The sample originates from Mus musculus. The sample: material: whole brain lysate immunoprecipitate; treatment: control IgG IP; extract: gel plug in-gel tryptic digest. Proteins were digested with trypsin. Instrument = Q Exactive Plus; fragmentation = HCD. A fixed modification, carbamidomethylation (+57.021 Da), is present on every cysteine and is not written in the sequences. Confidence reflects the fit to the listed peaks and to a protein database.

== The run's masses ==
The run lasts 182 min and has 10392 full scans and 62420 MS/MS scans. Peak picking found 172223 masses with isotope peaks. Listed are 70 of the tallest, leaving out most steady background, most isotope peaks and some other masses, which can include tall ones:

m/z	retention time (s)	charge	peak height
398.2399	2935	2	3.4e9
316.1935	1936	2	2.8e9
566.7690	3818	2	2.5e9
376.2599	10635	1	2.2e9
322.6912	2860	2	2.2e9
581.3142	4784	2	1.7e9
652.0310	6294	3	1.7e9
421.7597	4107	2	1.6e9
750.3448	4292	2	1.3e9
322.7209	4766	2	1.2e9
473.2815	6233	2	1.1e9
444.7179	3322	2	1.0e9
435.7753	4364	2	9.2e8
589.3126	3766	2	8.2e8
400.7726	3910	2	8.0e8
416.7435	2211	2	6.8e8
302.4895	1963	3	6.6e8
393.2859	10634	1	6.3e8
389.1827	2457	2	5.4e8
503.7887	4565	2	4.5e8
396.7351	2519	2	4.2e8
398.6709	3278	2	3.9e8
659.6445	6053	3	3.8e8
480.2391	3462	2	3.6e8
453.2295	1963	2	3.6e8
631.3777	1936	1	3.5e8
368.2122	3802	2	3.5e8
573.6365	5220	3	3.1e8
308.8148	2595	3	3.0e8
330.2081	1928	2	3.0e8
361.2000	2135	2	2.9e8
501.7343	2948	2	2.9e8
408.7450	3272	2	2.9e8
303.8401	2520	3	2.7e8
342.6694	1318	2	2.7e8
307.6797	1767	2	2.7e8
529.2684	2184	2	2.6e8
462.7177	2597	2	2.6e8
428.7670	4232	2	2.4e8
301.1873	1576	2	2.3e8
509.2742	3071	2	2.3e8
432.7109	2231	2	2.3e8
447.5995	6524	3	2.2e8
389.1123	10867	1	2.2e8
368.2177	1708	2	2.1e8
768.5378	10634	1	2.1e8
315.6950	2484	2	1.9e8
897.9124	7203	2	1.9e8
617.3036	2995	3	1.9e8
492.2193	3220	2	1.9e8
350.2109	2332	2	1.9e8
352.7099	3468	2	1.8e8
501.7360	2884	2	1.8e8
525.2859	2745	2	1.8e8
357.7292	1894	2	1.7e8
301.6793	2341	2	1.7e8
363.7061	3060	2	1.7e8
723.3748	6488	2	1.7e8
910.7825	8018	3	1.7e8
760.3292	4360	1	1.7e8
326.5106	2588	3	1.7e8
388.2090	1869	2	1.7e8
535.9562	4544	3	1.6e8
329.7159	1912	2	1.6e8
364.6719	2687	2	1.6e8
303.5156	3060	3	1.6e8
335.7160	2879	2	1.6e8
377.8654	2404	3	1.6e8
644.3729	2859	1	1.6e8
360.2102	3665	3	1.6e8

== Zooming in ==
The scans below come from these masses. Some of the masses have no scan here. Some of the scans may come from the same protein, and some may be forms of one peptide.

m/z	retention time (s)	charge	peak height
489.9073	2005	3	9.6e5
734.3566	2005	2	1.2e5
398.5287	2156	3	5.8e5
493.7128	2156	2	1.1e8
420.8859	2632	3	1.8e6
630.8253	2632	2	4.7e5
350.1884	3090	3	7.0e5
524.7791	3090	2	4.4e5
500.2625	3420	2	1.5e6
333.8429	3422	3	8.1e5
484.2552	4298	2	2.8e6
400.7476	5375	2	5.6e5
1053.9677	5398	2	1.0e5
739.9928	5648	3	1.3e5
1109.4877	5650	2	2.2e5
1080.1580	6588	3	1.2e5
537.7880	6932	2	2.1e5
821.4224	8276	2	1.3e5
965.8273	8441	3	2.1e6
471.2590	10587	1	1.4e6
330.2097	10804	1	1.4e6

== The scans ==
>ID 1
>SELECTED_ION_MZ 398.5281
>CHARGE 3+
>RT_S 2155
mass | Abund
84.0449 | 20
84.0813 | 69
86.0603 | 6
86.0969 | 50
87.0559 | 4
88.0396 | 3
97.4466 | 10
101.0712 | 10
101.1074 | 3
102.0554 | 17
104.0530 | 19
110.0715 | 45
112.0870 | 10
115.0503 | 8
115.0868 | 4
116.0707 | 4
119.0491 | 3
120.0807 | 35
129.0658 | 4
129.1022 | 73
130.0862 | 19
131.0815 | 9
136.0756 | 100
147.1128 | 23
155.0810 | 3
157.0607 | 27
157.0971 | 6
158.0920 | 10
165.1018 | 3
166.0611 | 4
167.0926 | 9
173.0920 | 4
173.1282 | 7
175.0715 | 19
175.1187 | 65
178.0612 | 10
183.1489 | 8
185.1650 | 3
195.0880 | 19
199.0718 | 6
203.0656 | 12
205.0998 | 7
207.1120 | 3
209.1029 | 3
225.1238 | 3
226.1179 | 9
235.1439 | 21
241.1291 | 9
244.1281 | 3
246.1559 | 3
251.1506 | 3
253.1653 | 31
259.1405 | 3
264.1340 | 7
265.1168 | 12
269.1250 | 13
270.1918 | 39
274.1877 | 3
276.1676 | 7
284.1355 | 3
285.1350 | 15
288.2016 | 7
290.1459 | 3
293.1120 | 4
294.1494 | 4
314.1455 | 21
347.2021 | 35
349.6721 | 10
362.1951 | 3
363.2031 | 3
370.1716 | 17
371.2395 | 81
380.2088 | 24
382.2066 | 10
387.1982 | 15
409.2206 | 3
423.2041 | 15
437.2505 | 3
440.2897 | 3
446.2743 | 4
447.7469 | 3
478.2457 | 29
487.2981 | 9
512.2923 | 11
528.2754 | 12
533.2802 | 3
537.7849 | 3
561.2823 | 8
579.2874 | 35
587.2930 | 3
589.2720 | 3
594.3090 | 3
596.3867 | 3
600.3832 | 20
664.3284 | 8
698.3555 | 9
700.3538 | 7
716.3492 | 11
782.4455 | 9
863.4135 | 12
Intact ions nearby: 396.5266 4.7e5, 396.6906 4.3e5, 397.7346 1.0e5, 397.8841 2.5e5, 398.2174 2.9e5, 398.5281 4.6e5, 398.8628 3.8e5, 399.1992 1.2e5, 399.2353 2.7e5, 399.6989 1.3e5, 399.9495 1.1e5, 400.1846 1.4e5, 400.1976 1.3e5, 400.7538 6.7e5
Leading candidate: SDKFHTMATR
Estimated probability: 99%
Identified fragments:
175.1187  y1
276.1676  y2
347.2021  y3
478.2457  y4
579.2874  y5
290.1459  y5²⁺
863.4135  y7
203.0656  b2
716.3492  b6
158.0920  y1-NH3
259.1405  y2-NH3
165.1018  y3-H2O²⁺
561.2823  y5-H2O
423.2041  y7-H2O²⁺
349.6721  b6-H2O²⁺
175.0715  a2
84.0813  imm. K-NH3
88.0396  imm. D
101.1074  imm. K
104.0530  imm. M
110.0715  imm. H
112.0870  imm. R-NH3
120.0807  imm. F

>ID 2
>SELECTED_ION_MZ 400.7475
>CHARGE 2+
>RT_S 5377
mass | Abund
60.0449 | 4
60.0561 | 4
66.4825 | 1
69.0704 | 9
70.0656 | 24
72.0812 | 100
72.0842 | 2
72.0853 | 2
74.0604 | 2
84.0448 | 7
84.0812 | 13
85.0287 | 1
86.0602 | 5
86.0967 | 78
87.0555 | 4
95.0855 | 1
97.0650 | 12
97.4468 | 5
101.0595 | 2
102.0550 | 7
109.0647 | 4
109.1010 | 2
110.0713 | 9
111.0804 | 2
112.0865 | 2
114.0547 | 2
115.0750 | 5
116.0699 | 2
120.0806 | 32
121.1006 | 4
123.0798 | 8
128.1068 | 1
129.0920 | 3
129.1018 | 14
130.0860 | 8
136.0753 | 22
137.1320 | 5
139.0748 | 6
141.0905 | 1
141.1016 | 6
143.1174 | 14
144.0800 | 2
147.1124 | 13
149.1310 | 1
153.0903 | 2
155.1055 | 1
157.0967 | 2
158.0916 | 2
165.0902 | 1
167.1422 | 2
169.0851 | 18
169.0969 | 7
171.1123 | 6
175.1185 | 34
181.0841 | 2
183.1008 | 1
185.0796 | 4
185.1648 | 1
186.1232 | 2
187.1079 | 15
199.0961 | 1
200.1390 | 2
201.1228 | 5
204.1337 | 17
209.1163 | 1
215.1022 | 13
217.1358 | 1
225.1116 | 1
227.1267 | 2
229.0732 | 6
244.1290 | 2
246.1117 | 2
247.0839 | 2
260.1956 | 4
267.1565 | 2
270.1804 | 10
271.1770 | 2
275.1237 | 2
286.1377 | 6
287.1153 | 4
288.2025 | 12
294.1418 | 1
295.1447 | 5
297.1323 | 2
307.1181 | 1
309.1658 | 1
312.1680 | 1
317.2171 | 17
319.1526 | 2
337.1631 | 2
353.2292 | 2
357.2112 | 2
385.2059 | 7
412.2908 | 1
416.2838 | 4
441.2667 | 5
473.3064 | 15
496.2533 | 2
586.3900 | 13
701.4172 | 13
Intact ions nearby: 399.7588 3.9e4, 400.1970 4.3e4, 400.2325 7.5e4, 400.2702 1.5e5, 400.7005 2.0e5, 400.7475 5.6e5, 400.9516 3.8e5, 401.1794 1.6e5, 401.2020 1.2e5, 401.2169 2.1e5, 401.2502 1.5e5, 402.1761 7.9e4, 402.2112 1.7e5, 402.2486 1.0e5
Leading candidate: VDLGVLGK
Estimated probability: 99%
Identified fragments:
147.1124  y1
204.1337  y2
317.2171  y3
416.2838  y4
473.3064  y5
586.3900  y6
701.4172  y7
215.1022  b2
385.2059  b4
129.1018  y1-H2O
130.0860  y1-NH3
186.1232  y2-H2O
187.1079  a2
357.2112  a4
143.1174  int(LG-CO)
157.0967  int(GV)
171.1123  int(LG)
270.1804  int(LGV)
286.1377  int(DLG)
72.0812  imm. V
84.0812  imm. K-NH3
86.0967  imm. L/I

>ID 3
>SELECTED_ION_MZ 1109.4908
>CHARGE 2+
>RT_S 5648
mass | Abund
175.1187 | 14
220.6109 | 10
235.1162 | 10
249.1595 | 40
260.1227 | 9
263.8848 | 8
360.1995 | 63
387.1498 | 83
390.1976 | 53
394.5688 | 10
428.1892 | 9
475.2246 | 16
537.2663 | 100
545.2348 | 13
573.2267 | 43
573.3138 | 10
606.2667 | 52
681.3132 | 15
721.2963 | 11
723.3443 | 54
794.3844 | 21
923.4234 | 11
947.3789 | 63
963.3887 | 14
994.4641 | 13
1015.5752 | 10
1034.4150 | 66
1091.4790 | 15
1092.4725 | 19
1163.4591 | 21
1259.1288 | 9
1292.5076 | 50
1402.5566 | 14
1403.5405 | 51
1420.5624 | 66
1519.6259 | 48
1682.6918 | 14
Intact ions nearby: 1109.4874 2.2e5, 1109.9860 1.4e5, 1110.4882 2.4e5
Leading candidate: YLTGTYVQEESPEDMDAGGR
Estimated probability: 90%
Identified fragments:
175.1187  y1
360.1995  y4
475.2246  y5
606.2667  y6
721.2963  y7
947.3789  y9
1034.4150  y10
1163.4591  y11
1292.5076  y12
1420.5624  y13
1519.6259  y14
1682.6918  y15
573.2267  y11-H2O²⁺
1402.5566  y13-H2O
1403.5405  y13-NH3
681.3132  b6-H2O
249.1595  a2
260.1227  int(TGT)
387.1498  int(QEE)

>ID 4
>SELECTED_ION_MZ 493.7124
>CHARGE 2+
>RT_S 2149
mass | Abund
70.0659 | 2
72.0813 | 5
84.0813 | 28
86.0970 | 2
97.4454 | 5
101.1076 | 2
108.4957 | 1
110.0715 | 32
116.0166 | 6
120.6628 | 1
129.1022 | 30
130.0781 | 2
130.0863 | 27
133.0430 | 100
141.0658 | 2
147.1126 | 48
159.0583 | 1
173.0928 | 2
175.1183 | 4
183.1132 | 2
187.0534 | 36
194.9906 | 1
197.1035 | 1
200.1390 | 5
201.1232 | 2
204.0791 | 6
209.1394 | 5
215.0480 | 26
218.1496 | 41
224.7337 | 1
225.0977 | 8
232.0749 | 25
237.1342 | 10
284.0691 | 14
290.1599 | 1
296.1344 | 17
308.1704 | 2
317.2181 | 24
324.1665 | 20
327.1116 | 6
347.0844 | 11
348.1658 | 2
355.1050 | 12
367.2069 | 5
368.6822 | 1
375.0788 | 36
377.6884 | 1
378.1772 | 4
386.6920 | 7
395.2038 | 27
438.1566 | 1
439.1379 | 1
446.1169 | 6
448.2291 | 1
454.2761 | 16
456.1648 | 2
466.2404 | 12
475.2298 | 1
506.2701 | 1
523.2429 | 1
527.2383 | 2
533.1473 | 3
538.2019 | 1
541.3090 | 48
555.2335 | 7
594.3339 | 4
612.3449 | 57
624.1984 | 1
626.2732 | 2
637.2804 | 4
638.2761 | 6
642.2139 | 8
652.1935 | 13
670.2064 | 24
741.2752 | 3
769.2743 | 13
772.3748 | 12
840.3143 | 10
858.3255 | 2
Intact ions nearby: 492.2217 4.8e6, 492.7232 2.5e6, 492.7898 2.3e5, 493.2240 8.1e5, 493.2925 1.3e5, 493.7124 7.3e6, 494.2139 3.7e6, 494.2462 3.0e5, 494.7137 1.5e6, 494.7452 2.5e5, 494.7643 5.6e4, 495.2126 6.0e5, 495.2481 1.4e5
Leading candidate: none found

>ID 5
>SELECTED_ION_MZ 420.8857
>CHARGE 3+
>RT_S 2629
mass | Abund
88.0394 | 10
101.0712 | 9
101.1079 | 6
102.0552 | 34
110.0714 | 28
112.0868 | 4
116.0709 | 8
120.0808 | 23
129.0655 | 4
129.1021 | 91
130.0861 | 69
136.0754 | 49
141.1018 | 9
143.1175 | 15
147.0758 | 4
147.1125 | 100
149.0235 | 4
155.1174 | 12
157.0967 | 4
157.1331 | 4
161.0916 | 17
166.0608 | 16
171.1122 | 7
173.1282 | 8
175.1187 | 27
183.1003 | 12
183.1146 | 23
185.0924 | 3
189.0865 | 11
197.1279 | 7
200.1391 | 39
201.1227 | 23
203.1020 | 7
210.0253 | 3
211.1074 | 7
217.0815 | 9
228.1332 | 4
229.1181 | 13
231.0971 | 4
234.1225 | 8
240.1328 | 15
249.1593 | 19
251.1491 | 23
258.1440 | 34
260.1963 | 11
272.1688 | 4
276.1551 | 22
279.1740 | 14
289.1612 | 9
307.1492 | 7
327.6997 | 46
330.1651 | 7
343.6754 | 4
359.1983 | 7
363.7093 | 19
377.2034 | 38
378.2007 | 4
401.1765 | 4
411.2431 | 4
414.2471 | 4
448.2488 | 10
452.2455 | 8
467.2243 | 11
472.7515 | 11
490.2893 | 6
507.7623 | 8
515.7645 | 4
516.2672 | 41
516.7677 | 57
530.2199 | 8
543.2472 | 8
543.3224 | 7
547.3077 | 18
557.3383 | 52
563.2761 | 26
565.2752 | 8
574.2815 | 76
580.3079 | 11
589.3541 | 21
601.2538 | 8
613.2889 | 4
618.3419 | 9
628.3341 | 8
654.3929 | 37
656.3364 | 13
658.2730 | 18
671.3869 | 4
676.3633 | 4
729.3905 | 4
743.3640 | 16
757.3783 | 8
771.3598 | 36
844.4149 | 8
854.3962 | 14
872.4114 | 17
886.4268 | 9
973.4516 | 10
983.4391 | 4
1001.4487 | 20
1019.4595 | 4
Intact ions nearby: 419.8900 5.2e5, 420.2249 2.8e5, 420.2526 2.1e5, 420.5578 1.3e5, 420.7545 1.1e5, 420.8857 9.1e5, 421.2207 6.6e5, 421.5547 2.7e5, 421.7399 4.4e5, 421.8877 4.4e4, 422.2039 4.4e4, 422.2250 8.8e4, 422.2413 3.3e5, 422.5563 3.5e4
Leading candidate: LDEREAGITEK
Estimated probability: 99%
Identified fragments:
147.1125  y1
276.1551  y2
377.2034  y3
490.2893  y4
547.3077  y5
618.3419  y6
452.2455  y8²⁺
516.7677  y9²⁺
574.2815  y10²⁺
229.1181  b2
771.3598  b7
129.1021  y1-H2O
130.0861  y1-NH3
258.1440  y2-H2O
507.7623  y9-H2O²⁺
565.2752  y10-H2O²⁺
211.1074  b2-H2O
201.1227  a2
330.1651  a3
743.3640  a7
401.1765  int(DER)
530.2199  int(DERE)
88.0394  imm. D
101.1079  imm. K
102.0552  imm. E
112.0868  imm. R-NH3

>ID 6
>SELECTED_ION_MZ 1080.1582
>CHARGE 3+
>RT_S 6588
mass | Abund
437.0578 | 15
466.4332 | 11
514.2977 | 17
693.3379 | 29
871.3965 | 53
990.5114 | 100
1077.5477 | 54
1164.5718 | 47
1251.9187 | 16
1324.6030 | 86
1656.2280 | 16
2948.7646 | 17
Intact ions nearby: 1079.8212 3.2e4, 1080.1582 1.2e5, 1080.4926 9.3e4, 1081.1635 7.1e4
Leading candidate: DMSSLHISPNSDTGLGDSVCSSPSISSSTSPK picked at isotope +1
Estimated probability: 60%
Identified fragments:
693.3379  y7
990.5114  y10
1077.5477  y11
1164.5718  y12
1324.6030  y13
871.3965  b8

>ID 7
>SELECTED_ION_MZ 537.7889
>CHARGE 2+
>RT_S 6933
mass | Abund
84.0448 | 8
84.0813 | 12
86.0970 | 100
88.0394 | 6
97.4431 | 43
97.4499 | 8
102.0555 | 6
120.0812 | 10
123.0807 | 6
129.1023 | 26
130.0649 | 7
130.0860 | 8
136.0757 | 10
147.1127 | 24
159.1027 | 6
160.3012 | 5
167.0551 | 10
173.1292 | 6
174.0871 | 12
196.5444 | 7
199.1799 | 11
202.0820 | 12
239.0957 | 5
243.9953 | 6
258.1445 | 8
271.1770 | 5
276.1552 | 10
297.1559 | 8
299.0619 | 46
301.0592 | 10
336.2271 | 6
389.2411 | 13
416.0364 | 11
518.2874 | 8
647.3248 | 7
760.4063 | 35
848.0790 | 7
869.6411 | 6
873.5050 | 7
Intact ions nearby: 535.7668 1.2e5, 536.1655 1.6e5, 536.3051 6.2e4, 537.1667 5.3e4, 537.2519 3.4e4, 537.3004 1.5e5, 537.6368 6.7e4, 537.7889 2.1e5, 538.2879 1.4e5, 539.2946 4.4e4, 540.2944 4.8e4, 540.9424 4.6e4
Leading candidate: NSILEELEK
Estimated probability: 99%
Identified fragments:
147.1127  y1
276.1552  y2
389.2411  y3
518.2874  y4
647.3248  y5
760.4063  y6
202.0820  b2
129.1023  y1-H2O
130.0860  y1-NH3
258.1445  y2-H2O
297.1559  b3-H2O
174.0871  a2
84.0448  imm. E-H2O
84.0813  imm. K-NH3
86.0970  imm. L/I
102.0555  imm. E

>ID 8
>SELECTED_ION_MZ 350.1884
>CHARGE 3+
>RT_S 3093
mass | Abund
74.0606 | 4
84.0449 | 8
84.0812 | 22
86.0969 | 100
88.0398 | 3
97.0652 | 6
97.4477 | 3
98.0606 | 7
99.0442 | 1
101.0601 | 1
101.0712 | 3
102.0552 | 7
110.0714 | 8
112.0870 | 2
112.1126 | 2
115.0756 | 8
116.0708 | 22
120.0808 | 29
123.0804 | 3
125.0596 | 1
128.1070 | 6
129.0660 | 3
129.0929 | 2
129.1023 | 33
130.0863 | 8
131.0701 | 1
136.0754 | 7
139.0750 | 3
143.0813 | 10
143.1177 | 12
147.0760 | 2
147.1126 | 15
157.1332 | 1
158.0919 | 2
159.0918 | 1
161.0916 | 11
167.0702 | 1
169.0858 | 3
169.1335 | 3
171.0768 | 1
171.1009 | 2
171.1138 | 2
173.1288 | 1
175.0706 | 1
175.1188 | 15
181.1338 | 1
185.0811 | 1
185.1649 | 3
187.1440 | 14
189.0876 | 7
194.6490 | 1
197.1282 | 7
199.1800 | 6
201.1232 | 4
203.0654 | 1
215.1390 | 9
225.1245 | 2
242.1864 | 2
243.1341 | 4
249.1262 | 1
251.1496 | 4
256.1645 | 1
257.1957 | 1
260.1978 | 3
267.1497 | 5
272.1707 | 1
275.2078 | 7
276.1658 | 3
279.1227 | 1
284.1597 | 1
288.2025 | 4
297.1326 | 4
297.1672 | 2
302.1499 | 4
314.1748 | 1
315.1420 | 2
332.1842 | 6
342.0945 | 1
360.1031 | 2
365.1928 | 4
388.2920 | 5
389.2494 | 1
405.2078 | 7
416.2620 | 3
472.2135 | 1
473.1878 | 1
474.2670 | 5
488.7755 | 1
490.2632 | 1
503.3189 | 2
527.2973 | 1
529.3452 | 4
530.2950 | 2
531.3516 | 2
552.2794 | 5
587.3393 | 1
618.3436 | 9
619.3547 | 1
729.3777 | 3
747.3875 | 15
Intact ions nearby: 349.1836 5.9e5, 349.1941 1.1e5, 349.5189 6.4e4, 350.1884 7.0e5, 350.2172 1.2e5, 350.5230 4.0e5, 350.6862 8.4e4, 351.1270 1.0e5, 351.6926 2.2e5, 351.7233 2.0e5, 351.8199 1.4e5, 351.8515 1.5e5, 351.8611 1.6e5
Leading candidate: STIEDDLKK
Estimated probability: 98%
Identified fragments:
147.1126  y1
74.0606  y1²⁺
275.2078  y2
388.2920  y3
194.6490  y3²⁺
503.3189  y4
618.3436  y5
747.3875  y6
189.0876  b2
129.1023  y1-H2O
130.0863  y1-NH3
257.1957  y2-H2O
729.3777  y6-H2O
365.1928  y6-H2O²⁺
171.0768  b2-H2O
284.1597  b3-H2O
161.0916  a2
342.0945  int(EDD-H2O)
360.1031  int(EDD)
473.1878  int(IEDD)
84.0449  imm. E-H2O
84.0812  imm. K-NH3
86.0969  imm. L/I
88.0398  imm. D
102.0552  imm. E

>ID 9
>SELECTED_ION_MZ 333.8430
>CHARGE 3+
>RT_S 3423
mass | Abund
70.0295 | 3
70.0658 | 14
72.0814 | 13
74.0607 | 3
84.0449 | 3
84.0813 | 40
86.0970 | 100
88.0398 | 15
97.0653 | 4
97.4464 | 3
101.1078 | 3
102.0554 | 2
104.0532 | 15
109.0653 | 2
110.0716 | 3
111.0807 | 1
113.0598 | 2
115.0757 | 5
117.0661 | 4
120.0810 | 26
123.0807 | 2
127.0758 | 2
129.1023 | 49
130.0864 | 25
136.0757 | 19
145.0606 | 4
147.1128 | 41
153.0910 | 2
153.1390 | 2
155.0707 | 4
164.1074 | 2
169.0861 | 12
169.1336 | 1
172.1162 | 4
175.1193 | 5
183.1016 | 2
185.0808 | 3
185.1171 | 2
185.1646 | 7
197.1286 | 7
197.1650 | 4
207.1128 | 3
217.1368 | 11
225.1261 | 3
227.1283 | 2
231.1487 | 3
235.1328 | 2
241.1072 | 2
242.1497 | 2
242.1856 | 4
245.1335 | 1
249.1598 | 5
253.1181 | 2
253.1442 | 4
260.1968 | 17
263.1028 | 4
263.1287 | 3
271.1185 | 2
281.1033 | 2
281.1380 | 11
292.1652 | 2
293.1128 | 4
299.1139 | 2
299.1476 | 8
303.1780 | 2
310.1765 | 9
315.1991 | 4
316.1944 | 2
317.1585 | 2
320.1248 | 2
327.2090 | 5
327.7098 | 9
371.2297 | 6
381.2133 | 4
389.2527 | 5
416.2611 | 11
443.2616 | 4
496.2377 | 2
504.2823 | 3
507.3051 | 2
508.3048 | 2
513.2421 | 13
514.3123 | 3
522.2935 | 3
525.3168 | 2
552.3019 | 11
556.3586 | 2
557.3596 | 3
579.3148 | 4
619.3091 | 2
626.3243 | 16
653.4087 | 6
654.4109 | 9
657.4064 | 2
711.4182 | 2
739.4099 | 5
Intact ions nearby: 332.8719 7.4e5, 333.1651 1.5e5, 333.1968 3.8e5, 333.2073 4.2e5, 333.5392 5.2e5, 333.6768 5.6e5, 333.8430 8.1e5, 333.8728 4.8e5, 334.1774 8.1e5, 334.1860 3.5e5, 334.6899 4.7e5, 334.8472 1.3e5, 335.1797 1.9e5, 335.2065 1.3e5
Leading candidate: KIFDDAYK
Estimated probability: 99%
Identified fragments:
147.1128  y1
74.0607  y1²⁺
310.1765  y2
381.2133  y3
496.2377  y4
242.1856  b2
389.2527  b3
504.2823  b4
619.3091  b5
129.1023  y1-H2O
130.0864  y1-NH3
292.1652  y2-H2O
101.1078  a1
84.0813  imm. K-NH3
86.0970  imm. L/I
88.0398  imm. D
120.0810  imm. F
136.0757  imm. Y

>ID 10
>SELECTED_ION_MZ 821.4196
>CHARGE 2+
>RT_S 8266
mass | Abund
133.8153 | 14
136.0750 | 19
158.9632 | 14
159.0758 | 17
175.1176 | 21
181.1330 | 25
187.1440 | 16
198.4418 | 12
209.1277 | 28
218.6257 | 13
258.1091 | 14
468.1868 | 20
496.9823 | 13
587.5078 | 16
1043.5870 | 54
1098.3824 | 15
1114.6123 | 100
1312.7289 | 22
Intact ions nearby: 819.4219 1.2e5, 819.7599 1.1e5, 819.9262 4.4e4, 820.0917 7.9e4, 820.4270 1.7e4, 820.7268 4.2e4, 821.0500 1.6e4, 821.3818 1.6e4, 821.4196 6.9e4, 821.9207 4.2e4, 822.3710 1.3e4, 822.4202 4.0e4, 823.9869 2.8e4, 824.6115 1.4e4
Leading candidate: no reliable match

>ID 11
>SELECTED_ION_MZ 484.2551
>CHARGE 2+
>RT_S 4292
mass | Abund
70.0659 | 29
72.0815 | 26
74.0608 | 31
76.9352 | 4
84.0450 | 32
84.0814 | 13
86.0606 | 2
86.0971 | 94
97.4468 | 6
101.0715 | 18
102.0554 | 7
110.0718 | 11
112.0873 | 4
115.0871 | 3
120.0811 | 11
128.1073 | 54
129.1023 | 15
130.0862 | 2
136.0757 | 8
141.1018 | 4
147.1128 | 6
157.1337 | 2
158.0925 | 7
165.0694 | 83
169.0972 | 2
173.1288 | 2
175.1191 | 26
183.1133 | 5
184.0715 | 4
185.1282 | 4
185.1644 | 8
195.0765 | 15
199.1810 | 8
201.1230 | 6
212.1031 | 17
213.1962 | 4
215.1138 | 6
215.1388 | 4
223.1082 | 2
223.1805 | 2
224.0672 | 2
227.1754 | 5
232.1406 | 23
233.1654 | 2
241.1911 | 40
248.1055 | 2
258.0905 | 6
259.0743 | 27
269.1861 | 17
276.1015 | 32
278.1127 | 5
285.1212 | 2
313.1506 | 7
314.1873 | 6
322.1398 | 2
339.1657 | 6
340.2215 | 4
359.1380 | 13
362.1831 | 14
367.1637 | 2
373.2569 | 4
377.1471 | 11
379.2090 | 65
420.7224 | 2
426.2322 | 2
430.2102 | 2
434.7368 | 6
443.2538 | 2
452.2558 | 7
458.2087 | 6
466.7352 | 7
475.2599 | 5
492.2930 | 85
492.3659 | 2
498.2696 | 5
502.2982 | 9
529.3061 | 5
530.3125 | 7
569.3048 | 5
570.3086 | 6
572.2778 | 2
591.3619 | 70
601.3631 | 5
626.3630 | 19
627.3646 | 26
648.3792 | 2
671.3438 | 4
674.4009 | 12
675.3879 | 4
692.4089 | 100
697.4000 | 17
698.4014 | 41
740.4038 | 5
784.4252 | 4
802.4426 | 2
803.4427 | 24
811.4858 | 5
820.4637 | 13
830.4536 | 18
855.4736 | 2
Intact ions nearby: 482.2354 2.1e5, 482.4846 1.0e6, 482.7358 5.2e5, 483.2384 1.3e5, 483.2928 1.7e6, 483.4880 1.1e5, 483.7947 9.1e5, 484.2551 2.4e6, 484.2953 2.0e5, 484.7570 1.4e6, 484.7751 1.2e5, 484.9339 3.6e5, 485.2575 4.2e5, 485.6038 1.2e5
Leading candidate: no peptide assigned

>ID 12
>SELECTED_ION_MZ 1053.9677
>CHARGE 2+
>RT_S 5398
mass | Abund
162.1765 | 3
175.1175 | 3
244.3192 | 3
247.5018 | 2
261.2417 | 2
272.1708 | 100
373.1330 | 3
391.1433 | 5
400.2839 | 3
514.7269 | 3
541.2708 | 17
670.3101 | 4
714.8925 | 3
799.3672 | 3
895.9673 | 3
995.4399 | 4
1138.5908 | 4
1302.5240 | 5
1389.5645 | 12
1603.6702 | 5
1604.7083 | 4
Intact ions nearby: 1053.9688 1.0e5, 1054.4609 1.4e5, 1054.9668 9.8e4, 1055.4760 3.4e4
Leading candidate: SSSEITLSECDVEEPGDPR
Estimated probability: 90%
Identified fragments:
175.1175  y1
272.1708  y2
541.2708  y5
670.3101  y6
799.3672  y7
1302.5240  y11
1389.5645  y12
1603.6702  y14
391.1433  b4
995.4399  y9-H2O
373.1330  b4-H2O

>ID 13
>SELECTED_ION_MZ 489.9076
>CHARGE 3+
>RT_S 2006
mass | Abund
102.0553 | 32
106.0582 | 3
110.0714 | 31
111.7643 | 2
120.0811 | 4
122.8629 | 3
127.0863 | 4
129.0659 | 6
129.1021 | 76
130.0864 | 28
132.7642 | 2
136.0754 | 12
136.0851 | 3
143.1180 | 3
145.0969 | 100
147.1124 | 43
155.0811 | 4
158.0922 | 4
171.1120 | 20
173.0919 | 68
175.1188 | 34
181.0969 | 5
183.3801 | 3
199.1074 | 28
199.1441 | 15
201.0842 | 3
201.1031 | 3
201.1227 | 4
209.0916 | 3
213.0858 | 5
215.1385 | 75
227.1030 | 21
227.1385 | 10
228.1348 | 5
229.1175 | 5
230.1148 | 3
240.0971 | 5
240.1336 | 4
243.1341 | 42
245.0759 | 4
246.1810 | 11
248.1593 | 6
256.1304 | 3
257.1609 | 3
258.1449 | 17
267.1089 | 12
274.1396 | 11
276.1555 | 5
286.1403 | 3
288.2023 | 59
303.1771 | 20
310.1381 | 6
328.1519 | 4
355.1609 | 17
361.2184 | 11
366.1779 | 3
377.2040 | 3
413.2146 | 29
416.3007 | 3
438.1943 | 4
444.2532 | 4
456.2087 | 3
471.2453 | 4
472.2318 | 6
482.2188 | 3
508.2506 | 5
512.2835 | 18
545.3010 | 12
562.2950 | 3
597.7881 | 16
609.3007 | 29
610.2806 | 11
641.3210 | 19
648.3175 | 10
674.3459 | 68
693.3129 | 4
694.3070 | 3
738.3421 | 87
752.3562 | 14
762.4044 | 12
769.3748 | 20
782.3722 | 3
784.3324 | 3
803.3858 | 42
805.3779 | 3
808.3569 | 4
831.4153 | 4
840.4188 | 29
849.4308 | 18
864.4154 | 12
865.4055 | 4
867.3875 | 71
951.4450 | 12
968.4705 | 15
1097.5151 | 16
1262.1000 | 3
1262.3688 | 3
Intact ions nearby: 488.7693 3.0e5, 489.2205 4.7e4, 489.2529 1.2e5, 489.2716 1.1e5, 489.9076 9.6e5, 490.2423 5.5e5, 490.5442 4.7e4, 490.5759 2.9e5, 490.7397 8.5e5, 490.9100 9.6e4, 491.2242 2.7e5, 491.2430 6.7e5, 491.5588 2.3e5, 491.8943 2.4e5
Leading candidate: TATPQ[+0.9840]QAQEVHEK
Estimated probability: 95%
Identified fragments:
147.1124  y1
276.1555  y2
413.2146  y3
512.2835  y4
641.3210  y5
769.3748  y6
840.4188  y7
968.4705  y8
1097.5151  y9
597.7881  y10²⁺
648.3175  y11²⁺
173.0919  b2
274.1396  b3
129.1021  y1-H2O
130.0864  y1-NH3
258.1449  y2-H2O
752.3562  y6-NH3
951.4450  y8-NH3
155.0811  b2-H2O
256.1304  b3-H2O
482.2188  b5-H2O
610.2806  b6-H2O
145.0969  a2
310.1381  int(TPQ[+0.9840]-H2O)
328.1519  int(TPQ[+0.9840])
355.1609  int(PQ[+0.9840]Q)
366.1779  int(EVH)
456.2087  int(TPQ[+0.9840]Q)
102.0553  imm. E
110.0714  imm. H

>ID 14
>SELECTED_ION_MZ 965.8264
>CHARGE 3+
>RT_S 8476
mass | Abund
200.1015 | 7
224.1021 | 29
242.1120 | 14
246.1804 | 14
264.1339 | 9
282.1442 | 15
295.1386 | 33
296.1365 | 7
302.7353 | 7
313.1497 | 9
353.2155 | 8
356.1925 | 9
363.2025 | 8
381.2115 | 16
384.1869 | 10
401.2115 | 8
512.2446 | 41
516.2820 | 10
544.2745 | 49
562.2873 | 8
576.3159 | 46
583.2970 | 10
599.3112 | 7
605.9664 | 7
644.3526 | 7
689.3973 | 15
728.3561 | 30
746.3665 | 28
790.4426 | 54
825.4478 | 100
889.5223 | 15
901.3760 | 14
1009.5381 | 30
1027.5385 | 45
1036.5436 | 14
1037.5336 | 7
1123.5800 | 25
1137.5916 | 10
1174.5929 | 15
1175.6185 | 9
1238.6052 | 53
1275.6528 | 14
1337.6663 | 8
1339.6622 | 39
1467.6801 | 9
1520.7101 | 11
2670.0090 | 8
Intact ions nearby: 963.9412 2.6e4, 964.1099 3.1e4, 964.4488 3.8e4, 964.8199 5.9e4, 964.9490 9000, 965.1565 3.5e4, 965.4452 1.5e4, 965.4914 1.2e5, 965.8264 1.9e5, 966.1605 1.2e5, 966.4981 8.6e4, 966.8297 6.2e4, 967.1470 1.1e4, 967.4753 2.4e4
Leading candidate: unassigned

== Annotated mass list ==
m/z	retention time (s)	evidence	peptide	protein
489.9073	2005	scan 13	TATPQ[+0.9840]QAQEVHEK	Tpi1
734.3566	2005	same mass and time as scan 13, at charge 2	TATPQ[+0.9840]QAQEVHEK	Tpi1
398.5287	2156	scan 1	SDKFHTMATR	Sipa1l3
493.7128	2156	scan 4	unlabelled	-
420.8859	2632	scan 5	LDEREAGITEK	Tpi1
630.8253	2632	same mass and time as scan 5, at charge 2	LDEREAGITEK	Tpi1
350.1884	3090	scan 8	STIEDDLKK	Sipa1l3
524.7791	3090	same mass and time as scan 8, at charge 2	STIEDDLKK	Sipa1l3
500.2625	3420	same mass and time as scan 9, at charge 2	KIFDDAYK	Nsf
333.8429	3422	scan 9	KIFDDAYK	Nsf
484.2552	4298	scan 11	unlabelled	-
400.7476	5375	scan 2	VDLGVLGK	Pgm1
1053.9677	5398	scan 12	SSSEITLSECDVEEPGDPR	Sipa1l3
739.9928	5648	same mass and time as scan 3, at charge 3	YLTGTYVQEESPEDMDAGGR	Agap1
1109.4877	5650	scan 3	YLTGTYVQEESPEDMDAGGR	Agap1
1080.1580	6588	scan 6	DMSSLHISPNSDTGLGDSVCSSPSISSSTSPK picked at isotope +1 (uncertain)	Agap1, if the peptide is right
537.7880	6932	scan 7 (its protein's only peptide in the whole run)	NSILEELEK	Camsap1 (rests on one peptide)
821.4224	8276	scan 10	unlabelled	-
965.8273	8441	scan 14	unlabelled	-
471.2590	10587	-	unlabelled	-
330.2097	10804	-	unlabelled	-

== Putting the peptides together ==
- Scans 1, 8 and 12: 3 peptides of Signal-induced proliferation-associated 1-like protein 3 (Sipa1l3, G3X9J0). These scans cover residues 164-182, 804-813 and 1502-1510 of its 1776 residues.
- Scans 5 and 13: 2 peptides of Triosephosphate isomerase (Tpi1, P17751). These scans cover residues 132-142 and 176-188 of its 249 residues.